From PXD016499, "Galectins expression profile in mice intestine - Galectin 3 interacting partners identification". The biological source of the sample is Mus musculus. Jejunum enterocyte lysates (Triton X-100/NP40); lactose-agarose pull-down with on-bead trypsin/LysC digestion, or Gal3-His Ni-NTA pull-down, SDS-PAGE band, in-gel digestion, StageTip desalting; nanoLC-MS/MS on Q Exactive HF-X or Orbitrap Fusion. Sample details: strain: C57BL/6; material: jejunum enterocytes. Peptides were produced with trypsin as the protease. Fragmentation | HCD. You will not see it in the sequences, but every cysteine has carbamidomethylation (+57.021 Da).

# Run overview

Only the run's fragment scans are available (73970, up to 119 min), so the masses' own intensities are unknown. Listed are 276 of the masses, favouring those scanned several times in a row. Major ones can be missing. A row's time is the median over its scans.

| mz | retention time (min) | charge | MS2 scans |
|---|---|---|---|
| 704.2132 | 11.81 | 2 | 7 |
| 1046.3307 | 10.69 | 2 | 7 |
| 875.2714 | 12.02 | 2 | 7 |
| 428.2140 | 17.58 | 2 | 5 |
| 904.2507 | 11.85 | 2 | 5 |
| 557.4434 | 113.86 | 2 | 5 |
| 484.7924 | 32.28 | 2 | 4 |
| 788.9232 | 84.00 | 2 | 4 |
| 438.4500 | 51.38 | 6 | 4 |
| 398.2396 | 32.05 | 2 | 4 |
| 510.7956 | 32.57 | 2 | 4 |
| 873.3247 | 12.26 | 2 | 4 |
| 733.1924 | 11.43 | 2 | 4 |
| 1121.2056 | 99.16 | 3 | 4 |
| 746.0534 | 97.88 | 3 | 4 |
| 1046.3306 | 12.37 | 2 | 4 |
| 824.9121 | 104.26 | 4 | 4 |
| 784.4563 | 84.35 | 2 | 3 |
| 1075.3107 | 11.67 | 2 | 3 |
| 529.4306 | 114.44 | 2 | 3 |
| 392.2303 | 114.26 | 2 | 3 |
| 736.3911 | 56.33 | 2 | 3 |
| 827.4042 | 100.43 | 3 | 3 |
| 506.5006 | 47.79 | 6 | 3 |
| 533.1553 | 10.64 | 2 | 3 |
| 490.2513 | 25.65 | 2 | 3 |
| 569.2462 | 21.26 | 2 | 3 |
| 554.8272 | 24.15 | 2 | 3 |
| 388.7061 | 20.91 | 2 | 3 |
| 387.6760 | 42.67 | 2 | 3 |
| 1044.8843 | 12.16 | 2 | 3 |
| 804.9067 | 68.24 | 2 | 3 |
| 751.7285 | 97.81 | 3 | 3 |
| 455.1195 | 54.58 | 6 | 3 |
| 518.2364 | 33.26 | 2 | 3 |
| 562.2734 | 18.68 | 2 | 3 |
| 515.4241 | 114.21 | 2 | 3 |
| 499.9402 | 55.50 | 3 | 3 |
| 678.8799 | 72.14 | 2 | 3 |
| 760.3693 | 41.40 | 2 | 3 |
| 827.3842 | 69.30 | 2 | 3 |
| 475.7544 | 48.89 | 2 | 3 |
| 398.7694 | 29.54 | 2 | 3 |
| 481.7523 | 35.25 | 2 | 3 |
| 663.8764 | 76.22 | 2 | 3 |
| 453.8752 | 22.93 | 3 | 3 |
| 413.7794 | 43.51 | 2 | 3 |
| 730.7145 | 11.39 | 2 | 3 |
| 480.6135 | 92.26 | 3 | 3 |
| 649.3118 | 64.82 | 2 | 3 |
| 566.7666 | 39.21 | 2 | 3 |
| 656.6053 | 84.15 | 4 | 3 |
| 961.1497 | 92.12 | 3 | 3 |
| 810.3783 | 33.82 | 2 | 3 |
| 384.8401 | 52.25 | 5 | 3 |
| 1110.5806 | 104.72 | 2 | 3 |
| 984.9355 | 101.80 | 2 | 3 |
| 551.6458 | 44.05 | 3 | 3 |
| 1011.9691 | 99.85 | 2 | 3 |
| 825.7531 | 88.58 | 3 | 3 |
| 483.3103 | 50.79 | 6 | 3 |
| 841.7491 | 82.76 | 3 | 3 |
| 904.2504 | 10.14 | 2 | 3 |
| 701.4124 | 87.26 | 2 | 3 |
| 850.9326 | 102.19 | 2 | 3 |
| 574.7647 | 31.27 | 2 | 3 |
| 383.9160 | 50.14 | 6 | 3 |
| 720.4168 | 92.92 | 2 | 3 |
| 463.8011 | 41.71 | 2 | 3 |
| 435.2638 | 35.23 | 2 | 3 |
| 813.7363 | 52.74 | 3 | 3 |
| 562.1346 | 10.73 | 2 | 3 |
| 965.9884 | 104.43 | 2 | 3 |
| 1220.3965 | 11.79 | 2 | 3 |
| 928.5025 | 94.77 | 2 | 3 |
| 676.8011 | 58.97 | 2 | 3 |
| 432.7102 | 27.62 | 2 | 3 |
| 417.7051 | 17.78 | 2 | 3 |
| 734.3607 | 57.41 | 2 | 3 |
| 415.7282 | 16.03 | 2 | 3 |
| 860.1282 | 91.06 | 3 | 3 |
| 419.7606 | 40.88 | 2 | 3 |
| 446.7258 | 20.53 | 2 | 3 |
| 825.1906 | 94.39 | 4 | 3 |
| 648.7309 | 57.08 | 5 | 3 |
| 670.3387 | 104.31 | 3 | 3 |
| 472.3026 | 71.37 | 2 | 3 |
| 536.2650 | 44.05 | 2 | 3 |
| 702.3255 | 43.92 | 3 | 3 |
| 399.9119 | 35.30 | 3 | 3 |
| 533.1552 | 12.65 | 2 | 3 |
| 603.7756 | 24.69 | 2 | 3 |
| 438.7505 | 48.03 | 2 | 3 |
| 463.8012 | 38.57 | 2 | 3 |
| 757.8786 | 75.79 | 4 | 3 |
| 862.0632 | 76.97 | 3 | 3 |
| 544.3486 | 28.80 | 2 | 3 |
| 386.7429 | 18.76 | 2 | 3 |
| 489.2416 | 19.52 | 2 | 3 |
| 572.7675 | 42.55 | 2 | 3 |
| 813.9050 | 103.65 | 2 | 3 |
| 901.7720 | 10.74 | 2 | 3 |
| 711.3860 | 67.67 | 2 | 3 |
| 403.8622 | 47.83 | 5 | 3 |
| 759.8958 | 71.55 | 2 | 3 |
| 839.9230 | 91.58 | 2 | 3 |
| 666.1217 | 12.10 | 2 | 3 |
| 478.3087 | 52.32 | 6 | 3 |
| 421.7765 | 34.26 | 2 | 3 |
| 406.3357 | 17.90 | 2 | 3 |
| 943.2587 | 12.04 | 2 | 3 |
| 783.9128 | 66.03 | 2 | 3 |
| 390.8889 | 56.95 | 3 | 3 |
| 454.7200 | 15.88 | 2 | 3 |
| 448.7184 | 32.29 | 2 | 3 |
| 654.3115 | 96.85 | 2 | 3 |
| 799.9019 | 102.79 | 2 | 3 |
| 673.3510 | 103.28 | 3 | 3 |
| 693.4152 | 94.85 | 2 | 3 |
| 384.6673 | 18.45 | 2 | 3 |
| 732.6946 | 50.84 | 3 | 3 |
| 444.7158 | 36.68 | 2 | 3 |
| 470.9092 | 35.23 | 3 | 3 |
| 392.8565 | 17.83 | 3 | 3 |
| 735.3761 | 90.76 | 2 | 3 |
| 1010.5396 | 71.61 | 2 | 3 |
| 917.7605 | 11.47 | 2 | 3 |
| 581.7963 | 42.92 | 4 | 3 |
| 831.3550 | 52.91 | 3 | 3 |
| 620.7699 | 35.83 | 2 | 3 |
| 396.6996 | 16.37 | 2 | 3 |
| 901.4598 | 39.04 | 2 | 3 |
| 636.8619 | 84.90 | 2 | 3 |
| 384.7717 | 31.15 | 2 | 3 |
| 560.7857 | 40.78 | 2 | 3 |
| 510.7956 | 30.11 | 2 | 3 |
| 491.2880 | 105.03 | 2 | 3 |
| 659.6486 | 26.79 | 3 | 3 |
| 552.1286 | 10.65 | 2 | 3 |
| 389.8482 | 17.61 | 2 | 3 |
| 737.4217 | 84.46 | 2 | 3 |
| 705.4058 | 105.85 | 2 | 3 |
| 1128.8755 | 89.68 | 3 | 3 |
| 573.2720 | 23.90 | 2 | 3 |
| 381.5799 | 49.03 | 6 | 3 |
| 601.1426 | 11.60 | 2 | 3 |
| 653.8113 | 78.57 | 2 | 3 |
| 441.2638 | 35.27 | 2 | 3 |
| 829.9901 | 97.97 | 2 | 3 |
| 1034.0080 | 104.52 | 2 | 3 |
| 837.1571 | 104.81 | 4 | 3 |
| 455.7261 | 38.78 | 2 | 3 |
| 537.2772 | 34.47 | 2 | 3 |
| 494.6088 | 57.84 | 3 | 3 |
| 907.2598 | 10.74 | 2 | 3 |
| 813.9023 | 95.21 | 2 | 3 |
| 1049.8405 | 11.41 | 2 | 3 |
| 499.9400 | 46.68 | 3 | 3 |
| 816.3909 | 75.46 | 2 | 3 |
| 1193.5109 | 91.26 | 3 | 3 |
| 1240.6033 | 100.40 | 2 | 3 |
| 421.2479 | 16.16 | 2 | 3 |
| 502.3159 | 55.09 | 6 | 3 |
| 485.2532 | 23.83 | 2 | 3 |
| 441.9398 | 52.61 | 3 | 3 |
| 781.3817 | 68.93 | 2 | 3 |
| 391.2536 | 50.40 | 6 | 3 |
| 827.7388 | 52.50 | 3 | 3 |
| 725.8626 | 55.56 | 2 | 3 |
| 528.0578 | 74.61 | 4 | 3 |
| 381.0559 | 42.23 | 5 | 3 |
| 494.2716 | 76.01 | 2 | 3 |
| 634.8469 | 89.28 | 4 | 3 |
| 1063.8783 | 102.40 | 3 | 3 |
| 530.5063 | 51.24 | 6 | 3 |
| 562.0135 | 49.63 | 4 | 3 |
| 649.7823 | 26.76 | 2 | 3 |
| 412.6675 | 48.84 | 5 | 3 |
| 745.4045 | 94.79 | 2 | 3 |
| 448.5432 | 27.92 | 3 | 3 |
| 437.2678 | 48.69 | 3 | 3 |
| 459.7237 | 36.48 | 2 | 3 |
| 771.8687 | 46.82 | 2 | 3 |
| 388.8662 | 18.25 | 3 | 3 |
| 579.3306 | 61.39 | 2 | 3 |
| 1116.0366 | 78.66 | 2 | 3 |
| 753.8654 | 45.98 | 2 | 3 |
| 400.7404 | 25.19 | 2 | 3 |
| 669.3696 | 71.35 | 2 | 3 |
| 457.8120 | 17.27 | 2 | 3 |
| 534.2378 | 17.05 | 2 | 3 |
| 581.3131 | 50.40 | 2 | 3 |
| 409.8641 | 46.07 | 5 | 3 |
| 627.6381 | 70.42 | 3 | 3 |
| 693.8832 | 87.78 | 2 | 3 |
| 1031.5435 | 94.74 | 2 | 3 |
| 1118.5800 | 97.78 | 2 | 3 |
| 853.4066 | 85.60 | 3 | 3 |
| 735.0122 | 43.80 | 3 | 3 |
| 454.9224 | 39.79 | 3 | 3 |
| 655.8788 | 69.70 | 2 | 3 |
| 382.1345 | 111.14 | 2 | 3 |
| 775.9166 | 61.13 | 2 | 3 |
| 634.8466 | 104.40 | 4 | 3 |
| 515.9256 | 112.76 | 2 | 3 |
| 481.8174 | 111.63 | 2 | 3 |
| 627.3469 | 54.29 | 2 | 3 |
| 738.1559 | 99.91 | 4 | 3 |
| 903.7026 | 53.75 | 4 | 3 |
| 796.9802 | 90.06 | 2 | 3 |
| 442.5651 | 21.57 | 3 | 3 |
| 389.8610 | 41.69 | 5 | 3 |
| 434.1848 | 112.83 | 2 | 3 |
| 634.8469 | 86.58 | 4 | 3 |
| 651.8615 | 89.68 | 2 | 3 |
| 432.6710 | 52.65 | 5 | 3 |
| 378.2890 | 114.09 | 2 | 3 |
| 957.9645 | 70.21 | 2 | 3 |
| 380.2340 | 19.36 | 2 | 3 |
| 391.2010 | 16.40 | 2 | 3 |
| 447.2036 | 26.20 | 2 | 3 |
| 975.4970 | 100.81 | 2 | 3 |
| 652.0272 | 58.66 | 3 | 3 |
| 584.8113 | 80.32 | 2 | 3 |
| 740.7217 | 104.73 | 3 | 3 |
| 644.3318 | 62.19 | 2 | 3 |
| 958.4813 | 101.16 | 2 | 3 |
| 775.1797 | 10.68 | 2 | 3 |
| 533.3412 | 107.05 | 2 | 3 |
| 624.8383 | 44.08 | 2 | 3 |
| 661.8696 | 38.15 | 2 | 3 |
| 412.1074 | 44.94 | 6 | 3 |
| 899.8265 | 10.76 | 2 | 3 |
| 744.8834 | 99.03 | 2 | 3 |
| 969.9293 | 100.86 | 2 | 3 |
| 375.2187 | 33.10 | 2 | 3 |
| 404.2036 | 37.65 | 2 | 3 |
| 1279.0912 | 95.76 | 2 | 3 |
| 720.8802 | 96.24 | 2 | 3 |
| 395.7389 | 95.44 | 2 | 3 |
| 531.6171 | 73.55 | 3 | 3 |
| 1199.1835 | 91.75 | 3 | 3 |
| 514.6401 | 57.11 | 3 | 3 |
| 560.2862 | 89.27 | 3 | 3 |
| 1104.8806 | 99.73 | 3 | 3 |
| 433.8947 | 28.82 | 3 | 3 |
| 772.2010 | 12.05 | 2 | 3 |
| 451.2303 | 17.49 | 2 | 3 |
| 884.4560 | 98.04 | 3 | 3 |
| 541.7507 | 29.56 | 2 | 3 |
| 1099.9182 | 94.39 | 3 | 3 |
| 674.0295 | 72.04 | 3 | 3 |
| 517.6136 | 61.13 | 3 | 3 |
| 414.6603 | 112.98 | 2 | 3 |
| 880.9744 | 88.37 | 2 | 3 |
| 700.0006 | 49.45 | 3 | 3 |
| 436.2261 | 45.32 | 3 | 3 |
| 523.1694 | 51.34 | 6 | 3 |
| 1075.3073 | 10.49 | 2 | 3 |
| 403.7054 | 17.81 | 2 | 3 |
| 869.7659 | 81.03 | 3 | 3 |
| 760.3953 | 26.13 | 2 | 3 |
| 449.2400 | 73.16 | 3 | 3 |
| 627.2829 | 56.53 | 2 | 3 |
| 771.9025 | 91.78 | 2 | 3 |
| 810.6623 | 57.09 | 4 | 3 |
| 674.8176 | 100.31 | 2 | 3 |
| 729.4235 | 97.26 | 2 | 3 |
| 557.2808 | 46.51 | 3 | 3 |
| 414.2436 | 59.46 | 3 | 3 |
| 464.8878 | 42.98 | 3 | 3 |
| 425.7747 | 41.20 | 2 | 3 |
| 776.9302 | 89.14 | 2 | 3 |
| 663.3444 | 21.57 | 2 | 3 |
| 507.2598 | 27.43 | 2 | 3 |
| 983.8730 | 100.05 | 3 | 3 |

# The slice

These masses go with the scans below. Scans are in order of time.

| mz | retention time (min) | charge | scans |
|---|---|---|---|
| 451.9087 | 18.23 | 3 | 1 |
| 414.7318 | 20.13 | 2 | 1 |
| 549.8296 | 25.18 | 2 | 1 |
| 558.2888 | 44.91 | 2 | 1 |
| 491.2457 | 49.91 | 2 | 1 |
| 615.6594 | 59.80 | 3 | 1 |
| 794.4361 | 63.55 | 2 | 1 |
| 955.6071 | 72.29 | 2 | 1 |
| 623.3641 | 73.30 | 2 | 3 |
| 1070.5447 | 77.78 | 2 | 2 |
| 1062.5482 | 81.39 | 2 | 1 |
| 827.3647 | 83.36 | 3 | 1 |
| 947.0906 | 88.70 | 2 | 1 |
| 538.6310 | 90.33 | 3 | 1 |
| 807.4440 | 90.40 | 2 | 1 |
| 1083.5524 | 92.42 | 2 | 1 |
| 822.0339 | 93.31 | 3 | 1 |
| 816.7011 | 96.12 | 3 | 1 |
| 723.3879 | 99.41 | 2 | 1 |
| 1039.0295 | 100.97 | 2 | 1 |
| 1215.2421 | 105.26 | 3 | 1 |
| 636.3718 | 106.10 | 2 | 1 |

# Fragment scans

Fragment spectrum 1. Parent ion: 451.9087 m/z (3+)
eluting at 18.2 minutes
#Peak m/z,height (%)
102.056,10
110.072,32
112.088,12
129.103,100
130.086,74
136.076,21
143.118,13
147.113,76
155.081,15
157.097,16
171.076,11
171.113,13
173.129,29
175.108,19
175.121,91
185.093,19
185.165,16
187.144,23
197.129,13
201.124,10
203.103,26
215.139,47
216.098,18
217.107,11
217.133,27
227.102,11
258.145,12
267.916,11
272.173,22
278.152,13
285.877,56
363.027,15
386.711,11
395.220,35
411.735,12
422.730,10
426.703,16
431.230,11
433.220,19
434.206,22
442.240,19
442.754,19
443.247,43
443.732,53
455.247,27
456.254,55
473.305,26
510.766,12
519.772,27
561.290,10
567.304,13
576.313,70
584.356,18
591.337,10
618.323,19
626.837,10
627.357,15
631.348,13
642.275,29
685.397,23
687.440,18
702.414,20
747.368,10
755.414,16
Leading candidate: TTIESHTKPSPR (confidence 99%)
Identified fragments: 102.056 (Imm-E), 110.072 (Imm-H), 112.088 (Imm-R-NH3), 175.108 (a2), 175.121 (y1), 185.093 (b2-H2O), 203.103 (b2), 272.173 (y2), 411.735 (y7 2+), 455.247 (y8 2+), 456.254 (y4), 510.766 (y9-H2O 2+), 519.772 (y9 2+), 567.304 (y10-H2O 2+), 576.313 (y10 2+), 584.356 (y5), 618.323 (y11-NH3 2+), 626.837 (y11 2+), 685.397 (y6)

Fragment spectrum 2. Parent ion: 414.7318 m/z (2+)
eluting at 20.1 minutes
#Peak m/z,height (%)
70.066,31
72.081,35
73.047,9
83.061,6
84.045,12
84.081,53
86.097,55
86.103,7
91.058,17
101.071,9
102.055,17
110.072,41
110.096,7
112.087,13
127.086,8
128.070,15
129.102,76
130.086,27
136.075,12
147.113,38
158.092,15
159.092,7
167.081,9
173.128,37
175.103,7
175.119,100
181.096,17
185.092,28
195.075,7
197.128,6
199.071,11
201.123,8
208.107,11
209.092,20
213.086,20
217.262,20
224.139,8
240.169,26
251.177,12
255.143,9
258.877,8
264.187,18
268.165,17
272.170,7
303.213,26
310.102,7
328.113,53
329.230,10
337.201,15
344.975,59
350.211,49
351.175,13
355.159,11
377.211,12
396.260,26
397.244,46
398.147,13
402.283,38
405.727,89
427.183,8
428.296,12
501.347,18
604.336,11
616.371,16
Leading candidate: (+26)-EGDVVKR (confidence 75%); else something unlisted (confidence 25%)
Identified fragments: 72.081 (Imm-V), 84.045 (Imm-E-H2O), 84.081 (Imm-K-NH3), 102.055 (Imm-E), 112.087 (Imm-R-NH3), 128.070 (a1), 158.092 (y1-NH3), 175.119 (y1), 185.092 (a2), 195.075 (b2-H2O), 213.086 (b2), 251.177 (y4 2+), 303.213 (y2), 310.102 (b3-H2O), 328.113 (b3), 337.201 (y6 2+), 402.283 (y3), 405.727 (prec-H2O 2+), 427.183 (b4), 501.347 (y4), 616.371 (y5)

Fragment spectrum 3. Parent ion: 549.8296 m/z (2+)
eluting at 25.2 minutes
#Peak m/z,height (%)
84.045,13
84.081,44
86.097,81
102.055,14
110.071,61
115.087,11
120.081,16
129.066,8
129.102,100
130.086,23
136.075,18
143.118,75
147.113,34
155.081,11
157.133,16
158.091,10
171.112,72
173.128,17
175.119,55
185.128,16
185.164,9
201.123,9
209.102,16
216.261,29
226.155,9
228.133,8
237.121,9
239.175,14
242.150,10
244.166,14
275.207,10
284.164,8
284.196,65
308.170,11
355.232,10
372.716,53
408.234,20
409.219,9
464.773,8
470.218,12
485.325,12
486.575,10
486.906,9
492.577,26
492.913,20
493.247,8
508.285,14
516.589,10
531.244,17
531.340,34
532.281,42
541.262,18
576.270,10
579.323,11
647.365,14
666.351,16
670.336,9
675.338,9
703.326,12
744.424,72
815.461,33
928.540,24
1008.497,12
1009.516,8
Leading candidate: AVIAPSGVEKK (confidence 99%)
Identified fragments: 84.045 (Imm-E-H2O), 84.081 (Imm-K-NH3), 86.097 (Imm-L/I), 102.055 (Imm-E), 129.102 (y1-H2O), 130.086 (y1-NH3), 143.118 (a2), 147.113 (y1), 157.133 (internal-IA-CO), 171.112 (b2), 185.128 (internal-IA), 275.207 (y2), 284.196 (b3), 355.232 (b4), 372.716 (y7 2+), 408.234 (y8 2+), 464.773 (y9 2+), 647.365 (y6), 744.424 (y7), 815.461 (y8), 928.540 (y9)
Likely also present: VAHSDKPGSTSAVSFR (3+), giving 175.119 (y1), 308.170 (b3), 409.219 (y3), 508.285 (y4), 579.323 (y5), 666.351 (y6)

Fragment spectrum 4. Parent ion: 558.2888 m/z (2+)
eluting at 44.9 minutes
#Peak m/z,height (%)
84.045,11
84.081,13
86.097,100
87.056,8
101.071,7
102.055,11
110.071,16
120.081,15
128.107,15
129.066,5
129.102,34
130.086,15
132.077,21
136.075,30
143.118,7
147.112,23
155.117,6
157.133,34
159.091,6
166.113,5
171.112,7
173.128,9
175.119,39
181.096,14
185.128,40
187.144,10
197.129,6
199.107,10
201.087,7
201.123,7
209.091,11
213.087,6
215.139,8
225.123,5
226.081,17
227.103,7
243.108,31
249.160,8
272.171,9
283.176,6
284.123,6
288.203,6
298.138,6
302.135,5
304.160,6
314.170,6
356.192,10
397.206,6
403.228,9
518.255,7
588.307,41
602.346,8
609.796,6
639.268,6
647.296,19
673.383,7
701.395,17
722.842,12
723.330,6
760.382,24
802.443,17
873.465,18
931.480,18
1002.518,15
Leading candidate: NQLIEDVER (confidence 99%)
Identified fragments: 84.045 (Imm-E-H2O), 86.097 (Imm-L/I), 87.056 (a1), 101.071 (Imm-Q), 102.055 (Imm-E), 175.119 (y1), 226.081 (b2-NH3), 243.108 (b2), 304.160 (y2), 356.192 (b3), 403.228 (y3), 518.255 (y4), 647.296 (y5), 760.382 (y6), 873.465 (y7)
Likely also present: IAETLGNIER (2+), giving 185.128 (b2), 314.170 (b3), 588.307 (y5), 701.395 (y6), 802.443 (y7), 931.480 (y8), 1002.518 (y9)

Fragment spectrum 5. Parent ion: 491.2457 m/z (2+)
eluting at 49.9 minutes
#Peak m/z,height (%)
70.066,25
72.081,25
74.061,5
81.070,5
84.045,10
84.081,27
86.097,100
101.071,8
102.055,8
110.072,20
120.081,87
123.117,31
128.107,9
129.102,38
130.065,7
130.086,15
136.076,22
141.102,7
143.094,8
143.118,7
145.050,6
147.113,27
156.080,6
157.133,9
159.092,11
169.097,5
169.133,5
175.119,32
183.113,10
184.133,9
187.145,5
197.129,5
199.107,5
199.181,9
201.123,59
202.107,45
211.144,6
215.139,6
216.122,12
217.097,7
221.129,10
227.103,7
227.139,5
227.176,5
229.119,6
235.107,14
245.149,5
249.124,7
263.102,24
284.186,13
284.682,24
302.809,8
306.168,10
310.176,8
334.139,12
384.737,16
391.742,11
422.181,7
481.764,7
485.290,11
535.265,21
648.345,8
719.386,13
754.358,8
Leading candidate: FN(deam)AILCSR (confidence 75%); else something unlisted (confidence 25%)
Identified fragments: 86.097 (Imm-L/I), 120.081 (Imm-F), 175.119 (y1), 235.107 (a2), 263.102 (b2), 334.139 (b3), 422.181 (y3), 535.265 (y4), 648.345 (y5), 719.386 (y6)

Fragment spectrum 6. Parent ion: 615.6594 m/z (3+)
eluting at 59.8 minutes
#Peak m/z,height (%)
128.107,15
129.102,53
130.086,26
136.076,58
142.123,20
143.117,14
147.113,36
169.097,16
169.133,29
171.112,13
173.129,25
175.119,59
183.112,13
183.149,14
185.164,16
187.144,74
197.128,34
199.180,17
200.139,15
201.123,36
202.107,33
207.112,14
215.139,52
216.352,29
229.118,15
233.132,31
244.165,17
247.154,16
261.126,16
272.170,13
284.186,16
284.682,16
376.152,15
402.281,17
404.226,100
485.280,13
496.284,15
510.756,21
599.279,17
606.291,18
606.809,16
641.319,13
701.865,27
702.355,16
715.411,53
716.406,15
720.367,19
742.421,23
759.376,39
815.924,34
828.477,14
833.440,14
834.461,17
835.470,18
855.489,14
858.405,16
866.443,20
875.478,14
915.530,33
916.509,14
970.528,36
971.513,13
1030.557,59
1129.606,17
Leading candidate: LTLDGDTVDSITPDKVR (confidence 99%)
Identified fragments: 175.119 (y1), 187.144 (a2), 197.128 (b2-H2O), 215.139 (b2), 402.281 (y3), 701.865 (y13 2+), 715.411 (y6), 759.376 (y14 2+), 815.924 (y15 2+), 866.443 (y16 2+), 915.530 (y8), 1030.557 (y9), 1129.606 (y10)

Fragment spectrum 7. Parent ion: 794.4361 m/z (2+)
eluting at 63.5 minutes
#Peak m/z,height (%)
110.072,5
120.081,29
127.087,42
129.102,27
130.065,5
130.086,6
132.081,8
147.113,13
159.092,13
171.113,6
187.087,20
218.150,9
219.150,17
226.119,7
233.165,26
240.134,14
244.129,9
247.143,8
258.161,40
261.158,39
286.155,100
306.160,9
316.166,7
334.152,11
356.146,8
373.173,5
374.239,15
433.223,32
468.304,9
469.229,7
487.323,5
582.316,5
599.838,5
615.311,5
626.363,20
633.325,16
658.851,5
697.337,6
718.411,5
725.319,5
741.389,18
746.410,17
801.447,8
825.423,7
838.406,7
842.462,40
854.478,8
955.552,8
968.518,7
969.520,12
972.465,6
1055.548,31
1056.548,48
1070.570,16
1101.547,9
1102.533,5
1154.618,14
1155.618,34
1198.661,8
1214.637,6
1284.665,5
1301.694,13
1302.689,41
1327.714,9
Leading candidate: FLEKDIPEEILNK (confidence 99%)
Identified fragments: 120.081 (Imm-F), 129.102 (y1-H2O), 130.086 (y1-NH3), 147.113 (y1), 233.165 (a2), 244.129 (y2-NH3), 261.158 (b2), 356.146 (internal-PEE), 373.173 (internal-EKD), 374.239 (y3), 469.229 (internal-IPEE), 487.323 (y4), 582.316 (internal-PEEIL), 599.838 (y10 2+), 615.311 (b5-H2O), 633.325 (b5), 718.411 (a6), 746.410 (b6), 842.462 (y7), 955.552 (y8), 1070.570 (y9), 1101.547 (b9), 1198.661 (y10), 1214.637 (b10), 1327.714 (b11)
Likely also present: VWFVSNIDGTHIAK (2+), giving 218.150 (y2), 286.155 (b2), 433.223 (b3), 626.363 (y6), 741.389 (y7), 854.478 (y8), 968.518 (y9), 1055.548 (y10), 1154.618 (y11), 1301.694 (y12)

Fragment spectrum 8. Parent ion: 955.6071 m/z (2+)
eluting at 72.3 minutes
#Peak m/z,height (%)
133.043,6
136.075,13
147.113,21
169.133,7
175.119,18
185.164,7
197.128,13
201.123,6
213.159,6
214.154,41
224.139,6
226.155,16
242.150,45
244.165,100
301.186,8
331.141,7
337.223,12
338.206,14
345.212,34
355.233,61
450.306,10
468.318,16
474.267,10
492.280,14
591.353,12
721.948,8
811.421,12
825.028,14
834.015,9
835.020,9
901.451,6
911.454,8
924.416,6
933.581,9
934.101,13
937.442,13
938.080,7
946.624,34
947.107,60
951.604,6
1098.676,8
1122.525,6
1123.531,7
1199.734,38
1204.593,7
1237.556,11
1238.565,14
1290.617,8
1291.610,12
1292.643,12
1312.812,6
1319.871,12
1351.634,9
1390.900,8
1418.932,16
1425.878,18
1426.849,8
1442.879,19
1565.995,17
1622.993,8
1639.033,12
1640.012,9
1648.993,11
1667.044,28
Leading candidate: QILLPFRKPLIVFTPK (confidence 99%)
Identified fragments: 147.113 (y1), 185.164 (internal-IV-CO), 213.159 (internal-IV), 214.154 (a2), 224.139 (b2-H2O), 226.155 (y2-H2O), 242.150 (b2), 244.165 (y2), 337.223 (b3-H2O), 338.206 (b3-NH3), 345.212 (y3), 355.233 (b3), 450.306 (b4-H2O), 468.318 (b4), 474.267 (y4-H2O), 492.280 (y4), 591.353 (y5), 721.948 (y12 2+), 825.028 (b14-H2O 2+), 834.015 (b14 2+), 835.020 (y14 2+), 1319.871 (b11), 1418.932 (b12), 1425.878 (y12-NH3), 1442.879 (y12), 1565.995 (b13), 1639.033 (a14), 1667.044 (b14)

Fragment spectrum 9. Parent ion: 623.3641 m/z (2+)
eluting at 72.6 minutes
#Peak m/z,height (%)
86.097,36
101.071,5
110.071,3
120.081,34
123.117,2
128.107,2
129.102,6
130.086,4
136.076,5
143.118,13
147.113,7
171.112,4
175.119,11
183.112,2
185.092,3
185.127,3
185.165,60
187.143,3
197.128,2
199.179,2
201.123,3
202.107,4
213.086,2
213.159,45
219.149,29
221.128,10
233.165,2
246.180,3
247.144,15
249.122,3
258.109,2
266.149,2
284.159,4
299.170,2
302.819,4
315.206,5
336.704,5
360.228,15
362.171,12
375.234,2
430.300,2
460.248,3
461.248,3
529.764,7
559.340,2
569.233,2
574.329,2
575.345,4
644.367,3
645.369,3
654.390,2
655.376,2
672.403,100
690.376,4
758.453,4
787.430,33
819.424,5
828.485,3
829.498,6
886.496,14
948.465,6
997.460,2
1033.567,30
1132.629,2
Leading candidate: IVFVDPSLTVR (confidence 99%)
Identified fragments: 86.097 (Imm-L/I), 120.081 (Imm-F), 175.119 (y1), 183.112 (internal-SL-H2O), 185.092 (internal-PS), 185.165 (a2), 201.123 (internal-SL), 213.086 (internal-DP), 213.159 (b2), 219.149 (internal-VF-CO), 247.144 (internal-VF), 336.704 (y6 2+), 360.228 (b3), 362.171 (internal-FVD), 375.234 (y3), 575.345 (y5), 654.390 (y6-H2O), 655.376 (y6-NH3), 672.403 (y6), 787.430 (y7), 886.496 (y8), 1033.567 (y9), 1132.629 (y10)

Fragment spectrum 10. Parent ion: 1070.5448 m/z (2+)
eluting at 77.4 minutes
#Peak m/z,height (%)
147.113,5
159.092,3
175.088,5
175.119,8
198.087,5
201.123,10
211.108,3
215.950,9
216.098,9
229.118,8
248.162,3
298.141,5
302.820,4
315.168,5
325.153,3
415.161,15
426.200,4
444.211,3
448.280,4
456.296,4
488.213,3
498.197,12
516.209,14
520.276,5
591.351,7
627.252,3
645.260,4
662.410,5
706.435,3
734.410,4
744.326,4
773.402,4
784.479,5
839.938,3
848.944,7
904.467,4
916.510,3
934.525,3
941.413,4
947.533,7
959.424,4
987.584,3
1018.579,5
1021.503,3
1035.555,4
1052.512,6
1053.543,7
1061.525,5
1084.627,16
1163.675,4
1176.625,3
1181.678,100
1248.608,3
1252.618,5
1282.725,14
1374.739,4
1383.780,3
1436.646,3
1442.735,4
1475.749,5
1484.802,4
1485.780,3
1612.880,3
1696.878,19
Leading candidate: EVSQPDW(ox)TPPPEVTLSLTK (confidence 90%)
Identified fragments: 147.113 (y1), 159.092 (Imm-W), 198.087 (internal-SQ-H2O), 201.123 (a2), 211.108 (b2-H2O), 216.098 (internal-SQ), 229.118 (b2), 248.162 (y2), 298.141 (b3-H2O), 315.168 (internal-VSQ), 415.161 (internal-PDW(ox)), 426.200 (b4-H2O), 444.211 (b4), 448.280 (y4), 516.209 (internal-PDW(ox)T), 520.276 (internal-PPPEV), 591.351 (y11 2+), 662.410 (y6), 839.938 (y15-H2O 2+), 848.944 (y15 2+), 904.467 (y16-NH3 2+), 941.413 (b8-H2O), 959.424 (b8), 987.584 (y9), 1061.525 (prec-H2O 2+), 1084.627 (y10), 1163.675 (y11-H2O), 1181.678 (y11), 1282.725 (y12), 1484.802 (y13), 1696.878 (y15)

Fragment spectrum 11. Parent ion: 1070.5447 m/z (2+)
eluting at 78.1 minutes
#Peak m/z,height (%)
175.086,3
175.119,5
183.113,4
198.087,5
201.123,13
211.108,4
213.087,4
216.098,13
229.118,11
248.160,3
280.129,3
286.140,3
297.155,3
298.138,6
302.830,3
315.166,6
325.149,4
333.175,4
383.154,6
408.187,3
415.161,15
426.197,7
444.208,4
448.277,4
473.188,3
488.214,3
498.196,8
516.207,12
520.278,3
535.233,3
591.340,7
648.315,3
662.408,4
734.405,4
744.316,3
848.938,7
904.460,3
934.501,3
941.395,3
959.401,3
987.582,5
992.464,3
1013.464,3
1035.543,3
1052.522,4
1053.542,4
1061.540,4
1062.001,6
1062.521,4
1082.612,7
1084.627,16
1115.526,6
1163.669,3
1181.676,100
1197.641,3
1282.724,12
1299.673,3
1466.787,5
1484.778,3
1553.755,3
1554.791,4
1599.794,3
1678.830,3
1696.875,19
Same precursor as scan 10. Shared peaks include that scan's y9, y10, y11, y11 2+, y12, y13, y15 and y15 2+.
Leading candidate: EVSQPDW(ox)TPPPEVTLSLTK (confidence 90%)
Identified fragments: 198.087 (internal-SQ-H2O), 201.123 (a2), 211.108 (b2-H2O), 213.087 (internal-PD), 216.098 (internal-SQ), 229.118 (b2), 248.160 (y2), 297.155 (internal-VSQ-H2O), 298.138 (b3-H2O), 315.166 (internal-VSQ), 415.161 (internal-PDW(ox)), 426.197 (b4-H2O), 444.208 (b4), 448.277 (y4), 516.207 (internal-PDW(ox)T), 520.278 (internal-PPPEV), 591.340 (y11 2+), 662.408 (y6), 848.938 (y15 2+), 904.460 (y16-NH3 2+), 941.395 (b8-H2O), 959.401 (b8), 987.582 (y9), 1061.540 (prec-H2O 2+), 1084.627 (y10), 1163.669 (y11-H2O), 1181.676 (y11), 1282.724 (y12), 1466.787 (y13-H2O), 1484.778 (y13), 1696.875 (y15)

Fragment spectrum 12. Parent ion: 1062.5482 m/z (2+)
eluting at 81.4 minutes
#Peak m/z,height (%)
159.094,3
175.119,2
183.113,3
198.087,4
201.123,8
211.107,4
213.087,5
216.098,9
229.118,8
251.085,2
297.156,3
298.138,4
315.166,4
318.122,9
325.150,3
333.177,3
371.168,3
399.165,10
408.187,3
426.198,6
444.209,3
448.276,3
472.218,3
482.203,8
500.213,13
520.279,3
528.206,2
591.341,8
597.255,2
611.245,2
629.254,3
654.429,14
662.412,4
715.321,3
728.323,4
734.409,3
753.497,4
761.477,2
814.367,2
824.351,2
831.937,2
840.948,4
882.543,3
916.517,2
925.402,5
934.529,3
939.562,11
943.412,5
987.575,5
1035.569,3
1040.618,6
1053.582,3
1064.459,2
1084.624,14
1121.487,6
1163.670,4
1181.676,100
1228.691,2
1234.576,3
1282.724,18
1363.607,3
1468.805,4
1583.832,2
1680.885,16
Against scan 11, the neutral mass is about 15.99 Da lighter. The peaks in common include that scan's b4, y4, y6, y9, y10, y11, y11 2+ and y12. Shifted by that mass, divided by the ion's charge: scan 11's b8 to 943.412, y13 to 1468.805, y15 to 1680.885, y15 2+ to 840.948.
Leading candidate: EVSQPDWTPPPEVTLSLTK (confidence 99%)
Identified fragments: 159.094 (Imm-W), 198.087 (internal-SQ-H2O), 201.123 (a2), 211.107 (b2-H2O), 213.087 (internal-PD), 216.098 (internal-SQ), 229.118 (b2), 297.156 (internal-VSQ-H2O), 298.138 (b3-H2O), 315.166 (internal-VSQ), 399.165 (internal-PDW), 426.198 (b4-H2O), 444.209 (b4), 448.276 (y4), 500.213 (internal-PDWT), 520.279 (internal-PPPEV), 591.341 (y11 2+), 662.412 (y6), 761.477 (y7), 824.351 (b7-H2O), 831.937 (y15-H2O 2+), 840.948 (y15 2+), 925.402 (b8-H2O), 943.412 (b8), 987.575 (y9), 1084.624 (y10), 1163.670 (y11-H2O), 1181.676 (y11), 1234.576 (b11), 1282.724 (y12), 1363.607 (b12), 1468.805 (y13), 1583.832 (y14), 1680.885 (y15)

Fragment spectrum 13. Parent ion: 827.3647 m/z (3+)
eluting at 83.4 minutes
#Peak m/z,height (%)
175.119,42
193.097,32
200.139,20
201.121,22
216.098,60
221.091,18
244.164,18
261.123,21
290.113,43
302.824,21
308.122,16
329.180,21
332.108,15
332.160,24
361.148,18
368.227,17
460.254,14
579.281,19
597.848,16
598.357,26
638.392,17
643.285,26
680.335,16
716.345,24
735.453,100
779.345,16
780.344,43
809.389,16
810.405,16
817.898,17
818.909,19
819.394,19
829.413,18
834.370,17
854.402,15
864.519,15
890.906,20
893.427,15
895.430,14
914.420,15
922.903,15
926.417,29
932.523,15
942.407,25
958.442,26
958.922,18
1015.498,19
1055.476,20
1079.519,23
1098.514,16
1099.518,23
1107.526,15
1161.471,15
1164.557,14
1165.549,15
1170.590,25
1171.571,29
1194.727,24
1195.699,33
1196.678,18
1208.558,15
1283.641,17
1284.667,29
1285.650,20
Leading candidate: GYSAWALM(ox)DNFEWLHGYTM(ox)R (confidence 99%)
Identified fragments: 175.119 (y1), 193.097 (a2), 221.091 (b2), 290.113 (b3-H2O), 308.122 (b3), 361.148 (b4-H2O), 643.285 (y5), 716.345 (y6-CH4SO), 780.344 (y6), 890.906 (y14-CH4SO 2+), 893.427 (y7), 922.903 (y14 2+), 1079.519 (y8), 1208.558 (y9)

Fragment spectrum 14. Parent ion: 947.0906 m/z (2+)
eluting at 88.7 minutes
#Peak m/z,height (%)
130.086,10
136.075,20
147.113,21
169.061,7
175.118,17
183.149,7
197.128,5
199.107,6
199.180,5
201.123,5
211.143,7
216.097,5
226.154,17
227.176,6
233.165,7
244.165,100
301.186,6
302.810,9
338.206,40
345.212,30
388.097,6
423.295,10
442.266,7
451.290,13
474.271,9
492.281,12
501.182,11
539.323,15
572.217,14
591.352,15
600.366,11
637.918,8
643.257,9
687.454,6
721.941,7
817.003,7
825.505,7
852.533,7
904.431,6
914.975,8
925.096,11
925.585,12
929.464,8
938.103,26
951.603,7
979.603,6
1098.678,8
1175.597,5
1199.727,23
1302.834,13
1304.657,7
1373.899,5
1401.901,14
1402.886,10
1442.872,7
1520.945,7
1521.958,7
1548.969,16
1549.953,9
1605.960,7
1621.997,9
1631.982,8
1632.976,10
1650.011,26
Compared with scan 8, the neutral mass is about 17.03 Da lighter. Shared peaks include that scan's y1, y2, y3, y4, y5, y12 and y12 2+. Moved by the same mass: that scan's b3 to 338.206, b4 to 451.290, b11 to 1302.834, b12 to 1401.901, b13 to 1548.969.
Leading candidate: (pyro)-QILLPFRKPLIVFTPK (confidence 99%)
Identified fragments: 130.086 (y1-NH3), 147.113 (y1), 183.149 (internal-LP-CO), 197.128 (a2), 199.107 (internal-TP), 199.180 (internal-IL-CO), 211.143 (internal-LP), 226.154 (y2-H2O), 227.176 (internal-IL), 244.165 (y2), 338.206 (b3), 345.212 (y3), 423.295 (a4), 451.290 (b4), 474.271 (y4-H2O), 492.281 (y4), 591.352 (y5), 721.941 (y12 2+), 817.003 (b14-NH3 2+), 825.505 (b14 2+), 938.103 (prec-H2O 2+), 979.603 (b8), 1302.834 (b11), 1373.899 (a12), 1401.901 (b12), 1442.872 (y12), 1548.969 (b13), 1631.982 (b14-H2O), 1632.976 (b14-NH3), 1650.011 (b14)

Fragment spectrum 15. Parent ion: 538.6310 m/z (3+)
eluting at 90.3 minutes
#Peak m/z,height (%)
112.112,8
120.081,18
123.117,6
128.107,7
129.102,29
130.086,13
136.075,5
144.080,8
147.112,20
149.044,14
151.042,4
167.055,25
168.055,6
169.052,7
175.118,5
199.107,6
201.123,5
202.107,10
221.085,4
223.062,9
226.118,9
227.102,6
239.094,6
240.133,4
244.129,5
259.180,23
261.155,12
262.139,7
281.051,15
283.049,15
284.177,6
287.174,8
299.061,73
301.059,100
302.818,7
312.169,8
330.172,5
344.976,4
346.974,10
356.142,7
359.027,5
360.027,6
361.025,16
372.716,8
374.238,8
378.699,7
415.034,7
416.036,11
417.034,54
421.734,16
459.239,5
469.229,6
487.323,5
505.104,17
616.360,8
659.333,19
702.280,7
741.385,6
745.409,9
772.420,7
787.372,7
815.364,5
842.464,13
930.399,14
Relative to scan 7, the neutral mass is about 26.01 Da heavier. The peaks in common include that scan's y1, y3, y4 and y7. Shifted by that mass: that scan's b2 to 287.174, b5 to 659.333, b6 to 772.420.
Leading candidate: (+26)-FLEKDIPEEILNK (confidence 80%); else something unlisted (confidence 20%)
Identified fragments: 120.081 (Imm-F), 129.102 (y1-H2O), 130.086 (y1-NH3), 147.112 (y1), 244.129 (y2-NH3), 259.180 (a2), 261.155 (y2), 287.174 (b2), 330.172 (b5 2+), 356.142 (internal-PEE), 374.238 (y3), 421.734 (y7 2+), 469.229 (internal-IPEE), 487.323 (y4), 616.360 (y5), 659.333 (b5), 745.409 (y6), 772.420 (b6), 842.464 (y7)

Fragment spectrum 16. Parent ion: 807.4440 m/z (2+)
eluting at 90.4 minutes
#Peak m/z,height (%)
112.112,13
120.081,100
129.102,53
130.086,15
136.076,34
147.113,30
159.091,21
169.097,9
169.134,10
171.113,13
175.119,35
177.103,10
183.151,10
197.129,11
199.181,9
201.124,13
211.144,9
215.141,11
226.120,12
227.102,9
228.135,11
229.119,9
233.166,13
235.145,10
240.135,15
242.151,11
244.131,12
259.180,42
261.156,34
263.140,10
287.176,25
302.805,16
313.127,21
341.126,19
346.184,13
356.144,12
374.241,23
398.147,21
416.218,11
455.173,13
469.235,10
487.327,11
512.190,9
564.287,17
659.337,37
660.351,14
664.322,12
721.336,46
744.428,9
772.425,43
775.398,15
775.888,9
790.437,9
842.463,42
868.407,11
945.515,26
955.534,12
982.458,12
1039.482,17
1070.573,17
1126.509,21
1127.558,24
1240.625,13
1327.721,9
Relative to scan 7, the neutral mass is about 26.02 Da heavier. The peaks in common include that scan's y1, y3, y4, y7, y8 and y9. Moved by the same mass: scan 7's b2 to 287.176, b5 to 659.337, b6 to 772.425, b9 to 1127.558, b10 to 1240.625.
Leading candidate: (+26)-FLEKDIPEEILNK (confidence 85%); else something unlisted (confidence 15%)
Identified fragments: 120.081 (Imm-F), 129.102 (y1-H2O), 130.086 (y1-NH3), 147.113 (y1), 183.151 (internal-IP-CO), 201.124 (internal-DI-CO), 211.144 (internal-IP), 227.102 (internal-PE), 228.135 (internal-LN), 229.119 (internal-DI), 244.131 (y2-NH3), 259.180 (a2), 261.156 (y2), 287.176 (b2), 356.144 (internal-PEE), 374.241 (y3), 416.218 (b3), 487.327 (y4), 564.287 (b9 2+), 659.337 (b5), 744.428 (a6), 772.425 (b6), 842.463 (y7), 955.534 (y8), 1070.573 (y9), 1127.558 (b9), 1240.625 (b10), 1327.721 (y11)

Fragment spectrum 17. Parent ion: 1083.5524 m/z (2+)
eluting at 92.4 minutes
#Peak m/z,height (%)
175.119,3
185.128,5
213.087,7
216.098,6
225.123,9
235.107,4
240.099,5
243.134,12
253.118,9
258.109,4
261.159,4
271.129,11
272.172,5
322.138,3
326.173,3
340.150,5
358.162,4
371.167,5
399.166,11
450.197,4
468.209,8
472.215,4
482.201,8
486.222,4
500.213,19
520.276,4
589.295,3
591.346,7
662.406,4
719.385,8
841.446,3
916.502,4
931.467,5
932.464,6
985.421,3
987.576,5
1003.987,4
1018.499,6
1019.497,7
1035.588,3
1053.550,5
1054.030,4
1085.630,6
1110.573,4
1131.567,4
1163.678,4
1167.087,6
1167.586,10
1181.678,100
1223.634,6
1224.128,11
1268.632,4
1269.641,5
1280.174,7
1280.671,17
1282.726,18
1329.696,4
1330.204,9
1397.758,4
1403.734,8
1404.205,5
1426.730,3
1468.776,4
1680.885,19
Leading candidate: (ac)-EVSQPDWTPPPEVTLSLTK (confidence 40%); else something unlisted (confidence 60%)
Identified fragments: 213.087 (internal-PD), 216.098 (internal-SQ), 243.134 (a2), 253.118 (b2-H2O), 271.129 (b2), 326.173 (internal-PEV), 340.150 (b3-H2O), 358.162 (b3), 399.166 (internal-PDW), 468.209 (b4-H2O), 486.222 (b4), 500.213 (internal-PDWT), 520.276 (internal-PPPEV), 591.346 (y11 2+), 662.406 (y6), 985.421 (b8), 987.576 (y9), 1163.678 (y11-H2O), 1181.678 (y11), 1282.726 (y12), 1468.776 (y13), 1680.885 (y15)

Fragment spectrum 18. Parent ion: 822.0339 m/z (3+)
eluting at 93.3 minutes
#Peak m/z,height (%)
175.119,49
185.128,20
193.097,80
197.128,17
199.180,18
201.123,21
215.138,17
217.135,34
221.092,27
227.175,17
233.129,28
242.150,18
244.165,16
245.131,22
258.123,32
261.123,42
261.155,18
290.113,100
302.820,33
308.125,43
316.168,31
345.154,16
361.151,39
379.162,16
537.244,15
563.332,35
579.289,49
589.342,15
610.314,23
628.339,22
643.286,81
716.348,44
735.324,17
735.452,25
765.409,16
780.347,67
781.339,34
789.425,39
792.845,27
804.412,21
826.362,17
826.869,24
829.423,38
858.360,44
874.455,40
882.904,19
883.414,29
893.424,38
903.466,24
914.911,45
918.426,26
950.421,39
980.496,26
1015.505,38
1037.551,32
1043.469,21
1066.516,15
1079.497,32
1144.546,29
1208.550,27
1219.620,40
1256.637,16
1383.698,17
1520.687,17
Compared with scan 13, the neutral mass is about 15.99 Da lighter. The peaks in common include scan 13's b2, b3, y1, y5, y6, y7, y8 and y9. Shifted by that mass, divided by the ion's charge: scan 13's y14 2+ to 914.911.
Leading candidate: GYSAWALMDNFEWLHGYTM(ox)R (confidence 99%)
Identified fragments: 175.119 (y1), 193.097 (a2), 221.092 (b2), 290.113 (b3-H2O), 308.125 (b3), 316.168 (internal-ALM), 345.154 (internal-SAW), 361.151 (b4-H2O), 379.162 (b4), 579.289 (y5-CH4SO), 643.286 (y5), 716.348 (y6-CH4SO), 735.324 (y11 2+), 780.347 (y6), 792.845 (y12 2+), 858.360 (y13 2+), 893.424 (y7), 914.911 (y14 2+), 918.426 (y15-CH4SO 2+), 950.421 (y15 2+), 1015.505 (y8-CH4SO), 1043.469 (y16 2+), 1079.497 (y8), 1144.546 (y9-CH4SO), 1208.550 (y9), 1520.687 (y12-CH4SO)

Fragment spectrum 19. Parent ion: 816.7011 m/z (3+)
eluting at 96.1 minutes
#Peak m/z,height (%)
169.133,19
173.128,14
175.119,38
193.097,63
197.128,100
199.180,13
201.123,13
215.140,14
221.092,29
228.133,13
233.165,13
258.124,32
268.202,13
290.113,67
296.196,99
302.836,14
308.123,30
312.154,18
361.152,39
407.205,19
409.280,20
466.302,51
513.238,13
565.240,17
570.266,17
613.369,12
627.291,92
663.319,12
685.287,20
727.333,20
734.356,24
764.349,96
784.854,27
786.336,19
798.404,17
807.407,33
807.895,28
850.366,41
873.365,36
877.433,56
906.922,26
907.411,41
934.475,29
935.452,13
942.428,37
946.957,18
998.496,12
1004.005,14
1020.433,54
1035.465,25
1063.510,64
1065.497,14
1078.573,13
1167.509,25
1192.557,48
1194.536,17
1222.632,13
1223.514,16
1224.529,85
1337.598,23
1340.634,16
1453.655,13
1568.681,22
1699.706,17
Against scan 18, the neutral mass is about 16.00 Da lighter. The peaks in common include that scan's b2, b3 and y1. Shifted by that mass: scan 18's y5 to 627.291, y6 to 764.349, y7 to 877.433, y8 to 1063.510, y9 to 1192.557.
Leading candidate: GYSAWALMDNFEWLHGYTMR (confidence 99%)
Identified fragments: 175.119 (y1), 193.097 (a2), 221.092 (b2), 258.124 (internal-AW), 290.113 (b3-H2O), 308.123 (b3), 361.152 (b4-H2O), 407.205 (y3), 565.240 (b5), 570.266 (y4), 627.291 (y5), 727.333 (y11 2+), 764.349 (y6), 784.854 (y12 2+), 850.366 (y13 2+), 877.433 (y7), 906.922 (y14 2+), 942.428 (y15 2+), 1035.465 (y16 2+), 1063.510 (y8), 1192.557 (y9), 1453.655 (y11), 1568.681 (y12), 1699.706 (y13)

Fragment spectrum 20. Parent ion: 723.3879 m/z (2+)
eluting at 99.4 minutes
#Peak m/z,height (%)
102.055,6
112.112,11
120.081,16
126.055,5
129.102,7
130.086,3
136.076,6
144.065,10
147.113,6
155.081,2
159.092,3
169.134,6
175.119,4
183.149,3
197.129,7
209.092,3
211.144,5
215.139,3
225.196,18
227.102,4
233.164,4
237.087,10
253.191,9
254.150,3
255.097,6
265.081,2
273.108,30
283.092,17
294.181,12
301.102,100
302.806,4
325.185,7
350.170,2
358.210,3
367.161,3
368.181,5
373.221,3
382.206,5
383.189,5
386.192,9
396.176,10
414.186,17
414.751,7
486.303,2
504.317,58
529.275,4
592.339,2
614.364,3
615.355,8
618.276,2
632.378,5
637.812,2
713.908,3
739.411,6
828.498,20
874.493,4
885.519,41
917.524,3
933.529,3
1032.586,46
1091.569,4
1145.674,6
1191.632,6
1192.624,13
Leading candidate: (ac)-EEIFGPVQPLFK (confidence 80%); else something unlisted (confidence 20%)
Identified fragments: 102.055 (Imm-E), 120.081 (Imm-F), 129.102 (y1-H2O), 130.086 (y1-NH3), 144.065 (a1), 147.113 (y1), 155.081 (internal-GP), 169.134 (internal-PV-CO), 183.149 (internal-PL-CO), 197.129 (internal-PV), 211.144 (internal-PL), 254.150 (internal-GPV), 273.108 (a2), 283.092 (b2-H2O), 294.181 (y2), 301.102 (b2), 325.185 (internal-PVQ), 358.210 (internal-PLF), 382.206 (internal-GPVQ), 386.192 (a3), 396.176 (b3-H2O), 414.186 (b3), 414.751 (y7 2+), 504.317 (y4), 615.355 (y5-NH3), 618.276 (b5), 632.378 (y5), 828.498 (y7), 885.519 (y8), 1032.586 (y9), 1145.674 (y10)

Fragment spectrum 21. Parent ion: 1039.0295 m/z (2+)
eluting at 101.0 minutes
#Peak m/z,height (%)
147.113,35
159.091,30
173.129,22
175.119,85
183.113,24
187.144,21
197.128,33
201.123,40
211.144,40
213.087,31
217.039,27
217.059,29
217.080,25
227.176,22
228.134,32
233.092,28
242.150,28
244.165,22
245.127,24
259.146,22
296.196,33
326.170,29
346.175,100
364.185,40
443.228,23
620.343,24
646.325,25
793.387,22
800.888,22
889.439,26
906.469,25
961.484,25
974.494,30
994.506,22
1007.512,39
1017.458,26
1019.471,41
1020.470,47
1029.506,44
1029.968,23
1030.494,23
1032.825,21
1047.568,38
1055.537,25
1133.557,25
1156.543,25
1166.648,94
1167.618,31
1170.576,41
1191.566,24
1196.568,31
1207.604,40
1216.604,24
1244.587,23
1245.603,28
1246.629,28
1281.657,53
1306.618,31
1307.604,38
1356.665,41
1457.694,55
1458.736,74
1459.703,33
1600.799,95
Leading candidate: YSLLPFWYTLFYQAHK (confidence 99%)
Identified fragments: 147.113 (y1), 159.091 (Imm-W), 233.092 (b2-H2O), 346.175 (b3-H2O), 364.185 (b3), 646.325 (y5), 793.387 (y6), 800.888 (y12 2+), 889.439 (y7-NH3), 906.469 (y7), 1007.512 (y8), 1030.494 (prec-NH3 2+), 1170.576 (y9), 1356.665 (y10), 1600.799 (y12)

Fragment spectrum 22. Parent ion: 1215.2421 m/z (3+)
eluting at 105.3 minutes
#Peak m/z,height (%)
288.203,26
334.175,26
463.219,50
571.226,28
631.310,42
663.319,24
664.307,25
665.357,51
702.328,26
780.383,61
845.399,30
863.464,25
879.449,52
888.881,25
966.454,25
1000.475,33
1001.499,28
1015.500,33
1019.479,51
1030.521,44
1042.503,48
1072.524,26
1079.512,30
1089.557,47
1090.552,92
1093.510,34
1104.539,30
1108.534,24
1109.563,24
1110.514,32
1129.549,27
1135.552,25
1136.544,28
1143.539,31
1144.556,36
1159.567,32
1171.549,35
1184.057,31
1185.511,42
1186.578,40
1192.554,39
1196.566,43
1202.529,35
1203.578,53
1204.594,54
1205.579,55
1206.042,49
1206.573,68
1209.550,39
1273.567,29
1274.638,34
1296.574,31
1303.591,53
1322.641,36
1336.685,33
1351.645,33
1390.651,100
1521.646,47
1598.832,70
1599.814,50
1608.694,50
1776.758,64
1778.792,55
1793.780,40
Leading candidate: VAYEISVQEAIALYGGNSPASMSTCYVDGSFGIGK as its M+2 isotope (confidence 60%); else VAYEISVQEAIALYGGN(deam)SPASMSTCYVDGSFGIGK as its M+1 isotope (confidence 25%)
Identified fragments, taking the likeliest candidate: 334.175 (b3), 463.219 (b4), 663.319 (b6), 665.357 (y7), 780.383 (y8), 879.449 (y9), 888.881 (y17 2+), 1001.499 (b9-H2O), 1019.479 (b9), 1042.503 (y10), 1072.524 (b10-H2O), 1090.552 (b10), 1185.511 (y11-NH3), 1186.578 (b11-NH3), 1202.529 (y11), 1274.638 (b12), 1303.591 (y12), 1390.651 (y13), 1521.646 (y14), 1608.694 (y15), 1776.758 (y17)

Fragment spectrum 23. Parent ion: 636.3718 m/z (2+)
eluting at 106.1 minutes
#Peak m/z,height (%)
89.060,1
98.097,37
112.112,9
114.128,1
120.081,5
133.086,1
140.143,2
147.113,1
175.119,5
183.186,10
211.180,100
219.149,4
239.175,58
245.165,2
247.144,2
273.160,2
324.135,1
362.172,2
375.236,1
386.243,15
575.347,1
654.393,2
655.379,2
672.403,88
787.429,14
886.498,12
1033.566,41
Relative to scan 9, this peptide measures about 26.02 Da heavier. The peaks in common include scan 9's y1, y3, y5, y6, y7, y8 and y9. Moved by the same mass: that scan's b2 to 239.175, b3 to 386.243.
Leading candidate: (+26)-IVFVDPSLTVR (confidence 85%); else something unlisted (confidence 15%)
Identified fragments: 112.112 (a1), 120.081 (Imm-F), 175.119 (y1), 211.180 (a2), 219.149 (internal-VF-CO), 239.175 (b2), 247.144 (internal-VF), 362.172 (internal-FVD), 375.236 (y3), 386.243 (b3), 575.347 (y5), 654.393 (y6-H2O), 655.379 (y6-NH3), 672.403 (y6), 787.429 (y7), 886.498 (y8), 1033.566 (y9)

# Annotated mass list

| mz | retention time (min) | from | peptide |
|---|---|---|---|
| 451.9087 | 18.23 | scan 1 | TTIESHTKPSPR |
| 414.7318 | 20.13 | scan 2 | (+26)-EGDVVKR (uncertain) |
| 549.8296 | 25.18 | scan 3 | AVIAPSGVEKK |
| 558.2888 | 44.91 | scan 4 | NQLIEDVER |
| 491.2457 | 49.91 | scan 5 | FN(deam)AILCSR (uncertain) |
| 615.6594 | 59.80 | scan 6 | LTLDGDTVDSITPDKVR |
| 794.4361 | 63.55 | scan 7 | FLEKDIPEEILNK |
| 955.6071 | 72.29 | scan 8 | QILLPFRKPLIVFTPK |
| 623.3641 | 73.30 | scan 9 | IVFVDPSLTVR |
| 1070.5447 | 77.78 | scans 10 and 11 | EVSQPDW(ox)TPPPEVTLSLTK |
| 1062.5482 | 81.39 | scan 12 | EVSQPDWTPPPEVTLSLTK |
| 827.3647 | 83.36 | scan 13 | GYSAWALM(ox)DNFEWLHGYTM(ox)R |
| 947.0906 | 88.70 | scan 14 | (pyro)-QILLPFRKPLIVFTPK |
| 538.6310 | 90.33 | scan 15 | (+26)-FLEKDIPEEILNK (uncertain) |
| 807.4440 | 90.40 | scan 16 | (+26)-FLEKDIPEEILNK |
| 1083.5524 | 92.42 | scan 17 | (ac)-EVSQPDWTPPPEVTLSLTK (only a guess) |
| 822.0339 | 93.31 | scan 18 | GYSAWALMDNFEWLHGYTM(ox)R |
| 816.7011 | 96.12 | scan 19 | GYSAWALMDNFEWLHGYTMR |
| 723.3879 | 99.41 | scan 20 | (ac)-EEIFGPVQPLFK (uncertain) |
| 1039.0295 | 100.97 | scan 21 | YSLLPFWYTLFYQAHK |
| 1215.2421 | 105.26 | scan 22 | VAYEISVQEAIALYGGNSPASMSTCYVDGSFGIGK as its M+2 isotope (uncertain) |
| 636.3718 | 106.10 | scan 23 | (+26)-IVFVDPSLTVR |